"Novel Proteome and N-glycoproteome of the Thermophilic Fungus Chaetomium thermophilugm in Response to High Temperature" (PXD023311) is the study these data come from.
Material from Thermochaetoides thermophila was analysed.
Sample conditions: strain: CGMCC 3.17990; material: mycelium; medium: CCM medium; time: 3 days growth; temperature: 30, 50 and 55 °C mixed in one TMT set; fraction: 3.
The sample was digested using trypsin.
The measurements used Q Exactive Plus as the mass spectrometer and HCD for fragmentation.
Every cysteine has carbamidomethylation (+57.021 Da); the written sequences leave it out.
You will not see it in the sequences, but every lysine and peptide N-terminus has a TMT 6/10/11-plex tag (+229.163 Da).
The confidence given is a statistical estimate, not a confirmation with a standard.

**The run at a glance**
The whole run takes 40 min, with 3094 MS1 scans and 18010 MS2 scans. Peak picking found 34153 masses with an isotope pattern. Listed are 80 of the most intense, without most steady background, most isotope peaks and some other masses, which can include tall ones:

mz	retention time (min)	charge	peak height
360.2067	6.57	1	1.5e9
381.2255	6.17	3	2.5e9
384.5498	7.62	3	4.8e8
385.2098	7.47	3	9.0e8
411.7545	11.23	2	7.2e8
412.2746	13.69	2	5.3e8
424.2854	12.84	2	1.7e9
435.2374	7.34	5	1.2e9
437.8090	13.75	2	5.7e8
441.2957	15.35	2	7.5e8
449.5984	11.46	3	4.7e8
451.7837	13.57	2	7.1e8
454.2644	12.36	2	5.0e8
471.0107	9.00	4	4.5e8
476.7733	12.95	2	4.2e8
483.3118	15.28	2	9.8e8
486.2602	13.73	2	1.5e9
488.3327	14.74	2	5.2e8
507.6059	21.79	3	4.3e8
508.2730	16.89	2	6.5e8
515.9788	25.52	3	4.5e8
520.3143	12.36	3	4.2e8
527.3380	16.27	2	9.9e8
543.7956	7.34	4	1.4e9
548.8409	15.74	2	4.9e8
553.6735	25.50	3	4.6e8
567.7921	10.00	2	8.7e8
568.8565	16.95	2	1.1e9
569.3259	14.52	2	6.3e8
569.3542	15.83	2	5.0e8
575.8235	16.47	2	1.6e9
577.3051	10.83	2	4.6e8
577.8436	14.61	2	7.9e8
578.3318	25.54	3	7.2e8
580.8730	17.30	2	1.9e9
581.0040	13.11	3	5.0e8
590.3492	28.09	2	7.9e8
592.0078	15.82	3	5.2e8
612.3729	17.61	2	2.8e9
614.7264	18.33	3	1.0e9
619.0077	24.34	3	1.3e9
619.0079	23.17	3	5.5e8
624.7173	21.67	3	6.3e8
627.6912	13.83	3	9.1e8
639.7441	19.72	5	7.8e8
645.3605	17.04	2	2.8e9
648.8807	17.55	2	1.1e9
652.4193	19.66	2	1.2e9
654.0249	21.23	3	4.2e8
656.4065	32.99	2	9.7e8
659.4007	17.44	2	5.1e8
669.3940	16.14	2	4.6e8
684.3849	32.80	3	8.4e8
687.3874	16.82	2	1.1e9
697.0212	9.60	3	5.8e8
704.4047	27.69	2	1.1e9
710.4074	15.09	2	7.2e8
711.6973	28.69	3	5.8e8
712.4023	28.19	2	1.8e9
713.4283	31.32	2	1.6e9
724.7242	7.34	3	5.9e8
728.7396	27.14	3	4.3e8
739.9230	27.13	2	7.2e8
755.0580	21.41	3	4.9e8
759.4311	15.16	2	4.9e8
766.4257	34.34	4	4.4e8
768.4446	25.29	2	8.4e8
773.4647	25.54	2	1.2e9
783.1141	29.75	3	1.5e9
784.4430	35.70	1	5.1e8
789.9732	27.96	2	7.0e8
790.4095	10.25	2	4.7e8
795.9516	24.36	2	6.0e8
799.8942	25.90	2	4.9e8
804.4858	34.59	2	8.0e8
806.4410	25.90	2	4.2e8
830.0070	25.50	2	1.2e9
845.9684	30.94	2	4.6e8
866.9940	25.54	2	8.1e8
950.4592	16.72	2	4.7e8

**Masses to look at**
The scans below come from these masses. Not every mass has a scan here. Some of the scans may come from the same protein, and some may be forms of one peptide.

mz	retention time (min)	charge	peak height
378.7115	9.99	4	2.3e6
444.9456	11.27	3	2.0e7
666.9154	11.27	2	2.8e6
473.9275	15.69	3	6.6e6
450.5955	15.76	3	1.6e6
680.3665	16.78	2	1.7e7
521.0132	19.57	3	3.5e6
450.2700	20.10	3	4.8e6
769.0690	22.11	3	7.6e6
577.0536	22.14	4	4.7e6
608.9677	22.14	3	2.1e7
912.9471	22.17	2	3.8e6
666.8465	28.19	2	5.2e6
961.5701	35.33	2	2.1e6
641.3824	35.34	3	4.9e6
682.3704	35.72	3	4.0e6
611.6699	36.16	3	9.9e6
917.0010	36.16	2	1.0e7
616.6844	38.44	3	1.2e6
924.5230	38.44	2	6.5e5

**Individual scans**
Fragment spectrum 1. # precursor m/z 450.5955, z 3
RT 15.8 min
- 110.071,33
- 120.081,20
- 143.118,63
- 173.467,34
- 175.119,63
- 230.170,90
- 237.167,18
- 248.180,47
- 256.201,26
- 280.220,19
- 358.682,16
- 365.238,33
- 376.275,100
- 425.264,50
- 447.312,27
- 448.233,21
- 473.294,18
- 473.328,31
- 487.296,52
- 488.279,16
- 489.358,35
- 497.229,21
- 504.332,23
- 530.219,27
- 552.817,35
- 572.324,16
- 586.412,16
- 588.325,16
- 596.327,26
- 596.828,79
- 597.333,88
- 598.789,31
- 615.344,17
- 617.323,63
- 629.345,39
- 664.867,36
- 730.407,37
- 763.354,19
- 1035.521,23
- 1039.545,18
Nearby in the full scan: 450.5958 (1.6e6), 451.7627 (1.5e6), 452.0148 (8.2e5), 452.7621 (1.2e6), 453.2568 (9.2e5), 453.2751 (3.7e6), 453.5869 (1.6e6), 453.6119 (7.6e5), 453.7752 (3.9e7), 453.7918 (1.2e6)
Labelled peaks: y1 175.119, whole tag 230.170, y4 448.233, b4^2 487.296, b5^2 552.817, y6 763.354
Best hit: KWEAMAR (90%)

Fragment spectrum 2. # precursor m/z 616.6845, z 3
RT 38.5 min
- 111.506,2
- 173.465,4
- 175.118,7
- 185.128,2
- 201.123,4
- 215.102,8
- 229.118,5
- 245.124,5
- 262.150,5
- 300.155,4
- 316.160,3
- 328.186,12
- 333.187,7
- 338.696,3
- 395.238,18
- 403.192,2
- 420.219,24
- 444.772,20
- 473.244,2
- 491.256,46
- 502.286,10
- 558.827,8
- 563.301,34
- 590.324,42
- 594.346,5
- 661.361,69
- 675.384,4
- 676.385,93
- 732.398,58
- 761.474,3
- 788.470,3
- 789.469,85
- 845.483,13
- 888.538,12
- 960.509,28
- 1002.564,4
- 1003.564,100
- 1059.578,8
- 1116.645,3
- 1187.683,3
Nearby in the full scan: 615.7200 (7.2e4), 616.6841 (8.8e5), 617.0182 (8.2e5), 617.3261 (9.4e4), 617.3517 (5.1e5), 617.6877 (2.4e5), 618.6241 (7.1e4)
Labelled peaks: y1 175.118, int. LA 185.128, int. DI-CO 201.123, int. VD 215.102, int. DI 229.118, y2-NH3 245.124, y2 262.150, int. ADI 300.155, y3-NH3 316.160, int. LVD 328.186, y3 333.187, y4-NH3 403.192, y4 420.219, y5-H2O 473.244, y5 491.256, b3 563.301, y6 590.324, y7 661.361, b4 676.385, y8 732.398, a5 761.474, b5 789.469, y9 845.483, b6 888.538, y10 960.509, b7 1003.564, y11 1059.578, b8 1116.645, b9 1187.683
Best hit: FADILVDLAAVASASR (99%)

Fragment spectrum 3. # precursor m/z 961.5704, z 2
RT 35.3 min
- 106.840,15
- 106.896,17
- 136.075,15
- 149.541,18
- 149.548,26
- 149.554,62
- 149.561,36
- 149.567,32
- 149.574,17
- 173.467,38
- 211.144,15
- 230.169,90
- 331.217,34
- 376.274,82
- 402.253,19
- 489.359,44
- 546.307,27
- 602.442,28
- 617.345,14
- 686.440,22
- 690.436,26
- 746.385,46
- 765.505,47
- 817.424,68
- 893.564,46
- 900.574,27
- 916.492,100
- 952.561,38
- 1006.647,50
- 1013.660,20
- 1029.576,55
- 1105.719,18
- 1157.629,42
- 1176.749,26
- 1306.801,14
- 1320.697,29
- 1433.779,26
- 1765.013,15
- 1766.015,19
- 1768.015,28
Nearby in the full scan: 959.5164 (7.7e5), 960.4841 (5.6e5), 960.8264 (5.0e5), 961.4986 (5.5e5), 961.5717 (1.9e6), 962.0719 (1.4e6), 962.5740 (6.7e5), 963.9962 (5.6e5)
Labelled peaks: immonium Y 136.075, whole tag 230.169, b1 331.217, y1 376.274, b2 402.253, y2 489.359, b4 546.307, y3 602.442, b5 617.345, b6 746.385, y4 765.505, b7 817.424, y5 893.564, b8 916.492, precursor-H2O^2 952.561, y6 1006.647, b9 1029.576, y7 1105.719, b10 1157.629, y8 1176.749, b11 1320.697, b12 1433.779
Best hit: TAGSAEAVIQYLLK (99%)

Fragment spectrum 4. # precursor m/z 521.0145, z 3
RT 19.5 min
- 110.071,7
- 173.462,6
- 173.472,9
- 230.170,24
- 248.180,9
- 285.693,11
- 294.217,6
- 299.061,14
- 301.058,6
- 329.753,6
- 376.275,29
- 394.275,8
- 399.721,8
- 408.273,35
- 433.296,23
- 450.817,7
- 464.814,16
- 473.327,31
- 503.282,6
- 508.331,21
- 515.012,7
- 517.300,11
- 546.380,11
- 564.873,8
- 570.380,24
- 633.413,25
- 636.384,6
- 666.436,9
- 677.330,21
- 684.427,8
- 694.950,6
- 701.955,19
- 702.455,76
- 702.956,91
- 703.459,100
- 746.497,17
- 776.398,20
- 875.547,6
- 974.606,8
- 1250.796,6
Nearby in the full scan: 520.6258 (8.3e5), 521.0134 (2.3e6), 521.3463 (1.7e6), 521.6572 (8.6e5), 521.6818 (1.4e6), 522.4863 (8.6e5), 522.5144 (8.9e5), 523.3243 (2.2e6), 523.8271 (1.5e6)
Labelled peaks: whole tag 230.170, b1^2 294.217, y1 376.275, b3^2 408.273, y2 433.296, b4^2 464.814, b5^2 508.331, precursor-H2O^3 515.012, y3 546.380, b6^2 564.873, y4 633.413, y5 746.497, y6 875.547, y7 974.606
Best hit: KVELSLGK (99%)

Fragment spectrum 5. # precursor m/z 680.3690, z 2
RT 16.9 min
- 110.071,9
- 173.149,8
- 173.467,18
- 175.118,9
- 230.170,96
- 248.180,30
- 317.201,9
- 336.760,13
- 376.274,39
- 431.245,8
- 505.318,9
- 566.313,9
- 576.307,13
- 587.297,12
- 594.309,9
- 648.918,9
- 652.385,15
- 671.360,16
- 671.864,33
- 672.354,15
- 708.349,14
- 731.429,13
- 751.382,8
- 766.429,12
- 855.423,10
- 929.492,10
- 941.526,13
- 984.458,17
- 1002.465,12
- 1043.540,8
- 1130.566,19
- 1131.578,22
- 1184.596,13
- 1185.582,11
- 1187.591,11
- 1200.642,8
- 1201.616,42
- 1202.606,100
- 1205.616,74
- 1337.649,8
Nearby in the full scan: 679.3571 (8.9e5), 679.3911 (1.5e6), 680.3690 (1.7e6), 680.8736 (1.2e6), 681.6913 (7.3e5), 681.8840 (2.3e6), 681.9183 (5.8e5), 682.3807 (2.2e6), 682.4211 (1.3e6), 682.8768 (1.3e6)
Labelled peaks: whole tag 230.170, b1 317.201, y1 376.274, b2 431.245, y2 505.318, a3 566.313, b3 594.309, y3 652.385, precursor-H2O^2 671.360, precursor-NH3^2 671.864, b4 708.349, y4 766.429, b5 855.423, y5 929.492, b6 984.458, y6 1043.540
Best hit: SNYNFEK (90%)

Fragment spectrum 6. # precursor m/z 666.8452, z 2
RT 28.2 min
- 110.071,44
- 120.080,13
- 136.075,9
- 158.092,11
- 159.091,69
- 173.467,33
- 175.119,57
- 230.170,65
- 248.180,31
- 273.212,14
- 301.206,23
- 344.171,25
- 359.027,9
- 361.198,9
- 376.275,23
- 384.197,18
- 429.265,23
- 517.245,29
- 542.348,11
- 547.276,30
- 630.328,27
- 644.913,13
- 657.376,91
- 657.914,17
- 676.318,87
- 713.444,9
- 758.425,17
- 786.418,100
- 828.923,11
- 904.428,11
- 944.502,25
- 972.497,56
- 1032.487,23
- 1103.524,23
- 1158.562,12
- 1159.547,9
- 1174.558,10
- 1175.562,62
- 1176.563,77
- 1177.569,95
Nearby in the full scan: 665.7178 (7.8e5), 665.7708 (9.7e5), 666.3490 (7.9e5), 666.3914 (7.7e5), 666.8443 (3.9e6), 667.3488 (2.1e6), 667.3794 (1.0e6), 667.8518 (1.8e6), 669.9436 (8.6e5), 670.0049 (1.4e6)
Labelled peaks: y1-NH3 158.092, immonium W 159.091, y1 175.119, whole tag 230.170, a1 273.212, b1 301.206, y2-NH3 344.171, y2 361.198, b2 429.265, b3 542.348, y3 547.276, b4 657.376, y4 676.318, a5 758.425, b5 786.418, y6 904.428, a6 944.502, b6 972.497, y7 1032.487
Best hit: AQLDEWWR (99%)

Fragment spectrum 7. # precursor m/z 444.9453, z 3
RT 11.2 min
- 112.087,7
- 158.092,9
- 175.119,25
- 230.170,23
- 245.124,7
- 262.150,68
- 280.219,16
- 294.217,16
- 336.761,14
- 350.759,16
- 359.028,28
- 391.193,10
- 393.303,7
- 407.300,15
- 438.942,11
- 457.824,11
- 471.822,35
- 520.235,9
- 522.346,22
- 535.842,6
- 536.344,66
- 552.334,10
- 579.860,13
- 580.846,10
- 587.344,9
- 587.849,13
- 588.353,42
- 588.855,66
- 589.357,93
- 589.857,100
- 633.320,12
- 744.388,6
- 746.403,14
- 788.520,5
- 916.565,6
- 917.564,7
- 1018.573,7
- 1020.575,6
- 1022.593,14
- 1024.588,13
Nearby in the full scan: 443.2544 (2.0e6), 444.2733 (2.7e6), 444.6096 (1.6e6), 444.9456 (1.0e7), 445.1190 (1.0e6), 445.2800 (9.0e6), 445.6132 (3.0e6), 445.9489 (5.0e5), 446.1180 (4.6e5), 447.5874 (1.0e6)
Labelled peaks: immonium R-NH3 112.087, y1-NH3 158.092, y1 175.119, whole tag 230.170, y2-NH3 245.124, y2 262.150, b1^2 294.217, b2^2 350.759, y3 391.193, b3^2 407.300, precursor-H2O^3 438.942, b4^2 471.822, y4 520.235, b5^2 536.344, b6^2 579.860, y5 633.320, y6 746.403
Best hit: KIIEESR (65%); else KLLEESR (35%)

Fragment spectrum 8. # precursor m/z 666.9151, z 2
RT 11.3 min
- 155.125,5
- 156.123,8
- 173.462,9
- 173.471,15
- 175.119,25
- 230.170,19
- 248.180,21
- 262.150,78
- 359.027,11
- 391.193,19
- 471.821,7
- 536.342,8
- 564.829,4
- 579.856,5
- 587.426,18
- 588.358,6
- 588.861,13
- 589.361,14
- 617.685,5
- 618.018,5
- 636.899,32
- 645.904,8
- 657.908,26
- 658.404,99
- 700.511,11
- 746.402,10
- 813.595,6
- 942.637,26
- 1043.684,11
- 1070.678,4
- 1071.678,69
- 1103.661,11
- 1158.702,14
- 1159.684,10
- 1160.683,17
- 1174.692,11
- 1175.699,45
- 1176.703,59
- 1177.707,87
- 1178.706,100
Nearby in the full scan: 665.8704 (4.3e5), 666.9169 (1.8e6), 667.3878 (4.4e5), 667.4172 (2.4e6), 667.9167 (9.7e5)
Labelled peaks: y1 175.119, whole tag 230.170, y2 262.150, y3 391.193, b4^2 471.821, b5^2 536.342, b6^2 579.856, b1 587.426, precursor-H2O^2 657.908, precursor-NH3^2 658.404, b2 700.511, y6 746.402, b3 813.595, b4 942.637, a5 1043.684, b5 1071.678, b6 1158.702
Best hit: KIIEESR (65%); else KLLEESR (35%)

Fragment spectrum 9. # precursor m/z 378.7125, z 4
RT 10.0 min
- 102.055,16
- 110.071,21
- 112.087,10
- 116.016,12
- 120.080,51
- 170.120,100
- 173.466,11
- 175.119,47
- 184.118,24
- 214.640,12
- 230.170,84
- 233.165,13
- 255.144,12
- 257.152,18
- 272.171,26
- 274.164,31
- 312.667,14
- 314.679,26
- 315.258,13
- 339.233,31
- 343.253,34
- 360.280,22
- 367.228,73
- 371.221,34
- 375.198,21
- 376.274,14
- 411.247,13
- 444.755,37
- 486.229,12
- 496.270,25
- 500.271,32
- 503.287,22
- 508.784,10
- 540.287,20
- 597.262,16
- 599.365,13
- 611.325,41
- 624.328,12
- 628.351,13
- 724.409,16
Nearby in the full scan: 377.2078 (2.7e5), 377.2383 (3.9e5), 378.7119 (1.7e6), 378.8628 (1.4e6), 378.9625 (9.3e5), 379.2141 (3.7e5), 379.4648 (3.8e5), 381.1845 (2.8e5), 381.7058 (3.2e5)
Labelled peaks: immonium E 102.055, immonium H 110.071, immonium R-NH3 112.087, immonium F 120.080, y1 175.119, b1^2 184.118, y3^2 214.640, whole tag 230.170, y2-NH3 255.144, y2 272.171, b3^2 312.667, y5^2 314.679, a1 339.233, b1 367.228, y6^2 371.221, y3-NH3 411.247, y7^2 444.755, b2 496.270, y8-NH3^2 500.271, y8^2 508.784, y4-NH3 540.287, y5-NH3 611.325, b3 624.328, y5 628.351, y6-NH3 724.409
Best hit: HEQFLAERPR (99%)

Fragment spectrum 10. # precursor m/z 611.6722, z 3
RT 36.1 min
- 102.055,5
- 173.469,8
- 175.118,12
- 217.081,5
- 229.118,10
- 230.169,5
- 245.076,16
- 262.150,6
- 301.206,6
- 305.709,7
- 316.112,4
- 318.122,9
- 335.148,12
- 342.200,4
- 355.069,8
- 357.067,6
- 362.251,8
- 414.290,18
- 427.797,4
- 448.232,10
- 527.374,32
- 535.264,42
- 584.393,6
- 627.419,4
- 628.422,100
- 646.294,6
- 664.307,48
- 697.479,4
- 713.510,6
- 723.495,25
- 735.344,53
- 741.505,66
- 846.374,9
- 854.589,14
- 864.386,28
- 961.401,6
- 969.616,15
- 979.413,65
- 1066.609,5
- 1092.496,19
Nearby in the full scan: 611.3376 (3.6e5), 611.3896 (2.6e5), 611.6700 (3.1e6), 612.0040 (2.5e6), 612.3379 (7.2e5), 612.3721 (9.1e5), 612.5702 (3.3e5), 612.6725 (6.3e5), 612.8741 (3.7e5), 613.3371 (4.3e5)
Labelled peaks: immonium E 102.055, y1 175.118, int. ES 217.081, int. LD 229.118, whole tag 230.169, int. DE 245.076, b1 301.206, int. DEA 316.112, y2-NH3 318.122, y2 335.148, int. ILD 342.200, b2 414.290, y3 448.232, b3 527.374, y4 535.264, b4 628.422, y5-H2O 646.294, y5 664.307, a5 713.510, b5-H2O 723.495, y6 735.344, b5 741.505, y7-H2O 846.374, b6 854.589, y7 864.386, y8-H2O 961.401, b7 969.616, y8 979.413, y9 1092.496
Best hit: AILTILDEAESLCR (99%)

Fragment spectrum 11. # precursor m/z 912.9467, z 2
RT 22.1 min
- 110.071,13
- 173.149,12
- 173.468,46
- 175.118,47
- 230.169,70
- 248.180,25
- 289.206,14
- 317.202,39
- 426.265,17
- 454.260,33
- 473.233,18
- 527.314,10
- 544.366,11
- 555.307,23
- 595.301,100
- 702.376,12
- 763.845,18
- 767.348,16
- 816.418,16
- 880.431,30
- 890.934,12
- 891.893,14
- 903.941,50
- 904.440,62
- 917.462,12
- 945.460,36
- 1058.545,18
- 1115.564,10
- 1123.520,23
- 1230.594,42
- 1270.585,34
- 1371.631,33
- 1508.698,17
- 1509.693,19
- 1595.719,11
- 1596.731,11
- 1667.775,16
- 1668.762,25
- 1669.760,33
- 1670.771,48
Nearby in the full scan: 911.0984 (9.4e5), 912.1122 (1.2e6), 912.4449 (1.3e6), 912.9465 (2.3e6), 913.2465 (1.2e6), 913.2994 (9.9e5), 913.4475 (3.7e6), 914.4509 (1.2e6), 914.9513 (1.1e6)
Labelled peaks: immonium H 110.071, y1 175.118, whole tag 230.169, a1 289.206, b1 317.202, a2 426.265, b2 454.260, b6^2 473.233, a3 527.314, b3 555.307, y4 595.301, b4 702.376, y6 767.348, b5 816.418, y7 880.431, precursor-H2O^2 903.941, precursor-NH3^2 904.440, a6 917.462, b6 945.460, b7 1058.545, b8 1115.564, y9 1123.520, b9 1230.594, y10 1270.585, y11 1371.631, y12 1508.698, y12 M+1 1509.693
Best hit: SHTFNEIGDCFIR (99%)

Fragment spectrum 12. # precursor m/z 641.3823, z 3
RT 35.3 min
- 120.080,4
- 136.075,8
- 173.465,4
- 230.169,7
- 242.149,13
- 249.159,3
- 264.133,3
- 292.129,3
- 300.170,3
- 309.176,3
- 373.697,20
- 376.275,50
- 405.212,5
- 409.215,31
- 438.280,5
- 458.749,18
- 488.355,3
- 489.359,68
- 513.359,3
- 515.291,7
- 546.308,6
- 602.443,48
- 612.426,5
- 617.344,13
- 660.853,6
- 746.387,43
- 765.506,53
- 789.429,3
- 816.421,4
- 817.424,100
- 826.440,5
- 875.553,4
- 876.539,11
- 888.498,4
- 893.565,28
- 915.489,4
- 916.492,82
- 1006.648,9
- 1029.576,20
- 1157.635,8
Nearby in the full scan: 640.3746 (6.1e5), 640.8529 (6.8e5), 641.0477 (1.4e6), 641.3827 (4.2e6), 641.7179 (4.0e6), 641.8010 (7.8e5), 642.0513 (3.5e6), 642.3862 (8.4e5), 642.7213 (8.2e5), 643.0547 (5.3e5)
The same neutral mass as scan 3, in a different charge state and at about the same time. The peaks in common include scan 3's b9, b10, y1, y2, y3, y4, y5 and y6.
Labelled peaks: immonium Y 136.075, whole tag 230.169, int. IQ 242.149, int. QY-CO 264.133, int. QY 292.129, y1 376.275, int. IQY 405.212, y2 489.359, b4 546.308, y3 602.443, b5 617.344, b6 746.387, y4 765.506, a7 789.429, b7 817.424, y5-NH3 876.539, a8 888.498, y5 893.565, b8 916.492, y6 1006.648, b9 1029.576, b10 1157.635
Best hit: TAGSAEAVIQYLLK (99%)

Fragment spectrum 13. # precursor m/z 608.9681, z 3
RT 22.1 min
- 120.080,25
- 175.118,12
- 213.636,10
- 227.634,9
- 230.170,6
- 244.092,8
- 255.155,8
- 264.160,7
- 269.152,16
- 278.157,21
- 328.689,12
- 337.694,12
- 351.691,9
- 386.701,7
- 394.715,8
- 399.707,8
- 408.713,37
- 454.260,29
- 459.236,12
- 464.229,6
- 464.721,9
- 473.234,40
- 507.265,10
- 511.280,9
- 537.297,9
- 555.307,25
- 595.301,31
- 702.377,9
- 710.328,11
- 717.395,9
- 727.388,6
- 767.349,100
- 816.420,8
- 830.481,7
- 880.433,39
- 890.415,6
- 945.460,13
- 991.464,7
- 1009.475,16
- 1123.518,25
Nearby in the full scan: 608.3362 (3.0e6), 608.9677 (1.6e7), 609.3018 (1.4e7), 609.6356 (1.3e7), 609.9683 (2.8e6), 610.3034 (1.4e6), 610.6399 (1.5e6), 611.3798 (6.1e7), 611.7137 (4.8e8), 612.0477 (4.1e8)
The same neutral mass as scan 11, in a different charge state and at about the same time. The peaks in common include that scan's b5, b6, b6^2, y1, y4, y6, y7 and y9.
Labelled peaks: immonium F 120.080, y1 175.118, b2^2 227.634, whole tag 230.170, int. NE 244.092, b3-H2O^2 269.152, b3^2 278.157, b4^2 351.691, b5-H2O^2 399.707, b5^2 408.713, b2 454.260, b6-H2O^2 464.229, b6-NH3^2 464.721, b6^2 473.234, b3-H2O 537.297, b3 555.307, y4 595.301, b4 702.377, y5 710.328, y6 767.349, b5 816.420, y7 880.433, b6 945.460, y8-H2O 991.464, y8 1009.475, y9 1123.518
Best hit: SHTFNEIGDCFIR (99%)

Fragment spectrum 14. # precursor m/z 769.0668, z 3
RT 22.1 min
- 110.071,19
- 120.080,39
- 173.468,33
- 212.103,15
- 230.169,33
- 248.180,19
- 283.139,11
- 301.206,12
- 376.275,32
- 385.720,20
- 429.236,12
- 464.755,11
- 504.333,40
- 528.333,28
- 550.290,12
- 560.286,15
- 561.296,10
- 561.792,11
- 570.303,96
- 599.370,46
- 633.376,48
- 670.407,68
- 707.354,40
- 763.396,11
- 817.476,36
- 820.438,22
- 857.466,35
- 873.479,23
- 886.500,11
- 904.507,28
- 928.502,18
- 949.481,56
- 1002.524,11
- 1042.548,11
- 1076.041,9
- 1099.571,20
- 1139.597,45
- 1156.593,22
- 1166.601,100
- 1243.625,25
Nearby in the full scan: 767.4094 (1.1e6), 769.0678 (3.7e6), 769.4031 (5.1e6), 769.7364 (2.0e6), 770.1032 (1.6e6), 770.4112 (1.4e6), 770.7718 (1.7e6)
Labelled peaks: immonium H 110.071, immonium F 120.080, int. PN 212.103, whole tag 230.169, int. PNA 283.139, b1 301.206, y1 376.275, y4^2 385.720, y5^2 429.236, y6^2 464.755, y2 504.333, b4 528.333, y8-H2O^2 561.296, y8-NH3^2 561.792, y8^2 570.303, b5 599.370, y3 633.376, b6 670.407, precursor-NH3^3 763.396, b7 817.476, y5 857.466, b8-H2O 886.500, b8 904.507, y6 928.502, y7 1042.548, y8 1139.597, b10 1166.601
Best hit: AAGVAAFSFDPNASHEQK (99%)

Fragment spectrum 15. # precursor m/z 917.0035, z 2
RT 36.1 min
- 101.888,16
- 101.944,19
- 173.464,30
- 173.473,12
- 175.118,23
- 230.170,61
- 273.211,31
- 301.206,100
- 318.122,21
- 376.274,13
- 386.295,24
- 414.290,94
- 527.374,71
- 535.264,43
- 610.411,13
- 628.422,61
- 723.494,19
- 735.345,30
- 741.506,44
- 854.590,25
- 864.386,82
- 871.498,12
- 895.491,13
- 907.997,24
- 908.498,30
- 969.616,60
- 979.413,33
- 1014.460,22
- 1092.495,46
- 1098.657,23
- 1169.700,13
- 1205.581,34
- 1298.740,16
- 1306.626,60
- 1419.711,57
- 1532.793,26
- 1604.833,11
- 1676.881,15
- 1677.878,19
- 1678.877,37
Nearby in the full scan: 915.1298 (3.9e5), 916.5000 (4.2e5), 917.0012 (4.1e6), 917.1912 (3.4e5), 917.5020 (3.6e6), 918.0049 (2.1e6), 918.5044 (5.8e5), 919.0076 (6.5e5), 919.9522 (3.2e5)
Same neutral mass as scan 10, in a different charge state and at about the same time. Shared peaks include scan 10's b6, b7, y1, y4, y6, y7, y8 and y9.
Labelled peaks: y1 175.118, whole tag 230.170, a1 273.211, b1 301.206, y2-NH3 318.122, a2 386.295, b2 414.290, b3 527.374, y4 535.264, b4-H2O 610.411, b4 628.422, b5-H2O 723.494, y6 735.345, b5 741.506, b6 854.590, y7 864.386, precursor-H2O^2 907.997, precursor-H2O^2 M+1 908.498, b7 969.616, y8 979.413, y9 1092.495, b8 1098.657, b9 1169.700, y10 1205.581, b10 1298.740, y11 1306.626, y12 1419.711, y13 1532.793
Best hit: AILTILDEAESLCR (99%)

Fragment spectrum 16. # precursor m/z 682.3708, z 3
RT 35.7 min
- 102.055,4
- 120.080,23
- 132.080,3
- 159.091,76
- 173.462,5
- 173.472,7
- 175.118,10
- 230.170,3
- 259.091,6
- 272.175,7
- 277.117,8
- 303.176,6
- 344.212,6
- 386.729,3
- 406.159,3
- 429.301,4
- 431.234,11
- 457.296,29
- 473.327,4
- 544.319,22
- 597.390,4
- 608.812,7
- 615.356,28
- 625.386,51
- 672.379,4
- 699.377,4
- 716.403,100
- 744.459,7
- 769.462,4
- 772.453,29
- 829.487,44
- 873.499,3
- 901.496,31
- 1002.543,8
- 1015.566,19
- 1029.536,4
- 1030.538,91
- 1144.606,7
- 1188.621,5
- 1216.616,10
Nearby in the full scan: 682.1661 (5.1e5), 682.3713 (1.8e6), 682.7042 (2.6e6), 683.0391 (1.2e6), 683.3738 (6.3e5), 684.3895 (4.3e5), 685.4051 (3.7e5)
Labelled peaks: immonium E 102.055, immonium F 120.080, immonium W 159.091, y1 175.118, whole tag 230.170, int. EE 259.091, int. FE 277.117, y2 303.176, b1 344.212, int. FEE 406.159, a2 429.301, y3 431.234, b2 457.296, y4 544.319, a4 597.390, y5 615.356, b4 625.386, y6-NH3 699.377, y6 716.403, a5 744.459, b5 772.453, y7 829.487, a6 873.499, b6 901.496, a7 1002.543, y8 1015.566, b7 1030.538, y9 1144.606, a8 1188.621, b8 1216.616
Best hit: NLPAFEEWITALQQR (99%)

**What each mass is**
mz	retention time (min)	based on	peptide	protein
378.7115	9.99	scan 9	HEQFLAERPR	NUP133
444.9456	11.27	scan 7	KIIEESR (I or L uncertain)	Putative lipid-binding protein (G0SC68)
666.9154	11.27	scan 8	KIIEESR (I or L uncertain)	Putative lipid-binding protein (G0SC68)
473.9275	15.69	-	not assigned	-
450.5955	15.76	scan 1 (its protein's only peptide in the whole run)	KWEAMAR	Peptide hydrolase (G0SCA3) (rests on one peptide)
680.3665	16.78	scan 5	SNYNFEK	-
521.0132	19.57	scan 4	KVELSLGK	NUP133
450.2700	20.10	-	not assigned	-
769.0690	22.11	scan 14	AAGVAAFSFDPNASHEQK	Putative lipid-binding protein (G0SC68)
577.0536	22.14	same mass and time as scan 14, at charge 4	AAGVAAFSFDPNASHEQK	Putative lipid-binding protein (G0SC68)
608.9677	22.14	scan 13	SHTFNEIGDCFIR	Putative lipid-binding protein (G0SC68)
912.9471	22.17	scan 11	SHTFNEIGDCFIR	Putative lipid-binding protein (G0SC68)
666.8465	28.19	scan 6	AQLDEWWR	NUP133
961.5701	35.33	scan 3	TAGSAEAVIQYLLK	GTPase-activating protein (GAP)-like protein (G0SHS0)
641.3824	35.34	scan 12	TAGSAEAVIQYLLK	GTPase-activating protein (GAP)-like protein (G0SHS0)
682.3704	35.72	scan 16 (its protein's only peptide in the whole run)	NLPAFEEWITALQQR	Peptidase C14 caspase domain-containing protein (G0S1H7) (rests on one peptide)
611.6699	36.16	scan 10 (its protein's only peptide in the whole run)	AILTILDEAESLCR	Serine/threonine-protein phosphatase 2A activator (G0SCD0) (rests on one peptide)
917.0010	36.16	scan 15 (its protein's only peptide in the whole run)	AILTILDEAESLCR	Serine/threonine-protein phosphatase 2A activator (G0SCD0) (rests on one peptide)
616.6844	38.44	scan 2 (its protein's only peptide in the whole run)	FADILVDLAAVASASR	ABC1 atypical kinase-like domain-containing protein (G0SGV4) (rests on one peptide)
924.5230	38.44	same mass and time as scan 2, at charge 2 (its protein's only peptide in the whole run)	FADILVDLAAVASASR	ABC1 atypical kinase-like domain-containing protein (G0SGV4) (rests on one peptide)

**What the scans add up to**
- Scans 4, 6 and 9: 3 peptides of Nucleoporin NUP133 (NUP133, G0S9A7, Chaetomium thermophilum). These scans cover residues 699-708, 1063-1070 and 1314-1321 of its 1364 residues.
- Scans 7, 8, 11, 13 and 14: 3 peptides of Putative lipid-binding protein (CTHT_0056130, G0SC68, Chaetomium thermophilum). These scans cover residues 25-49 and 1000-1012 of its 1993 residues.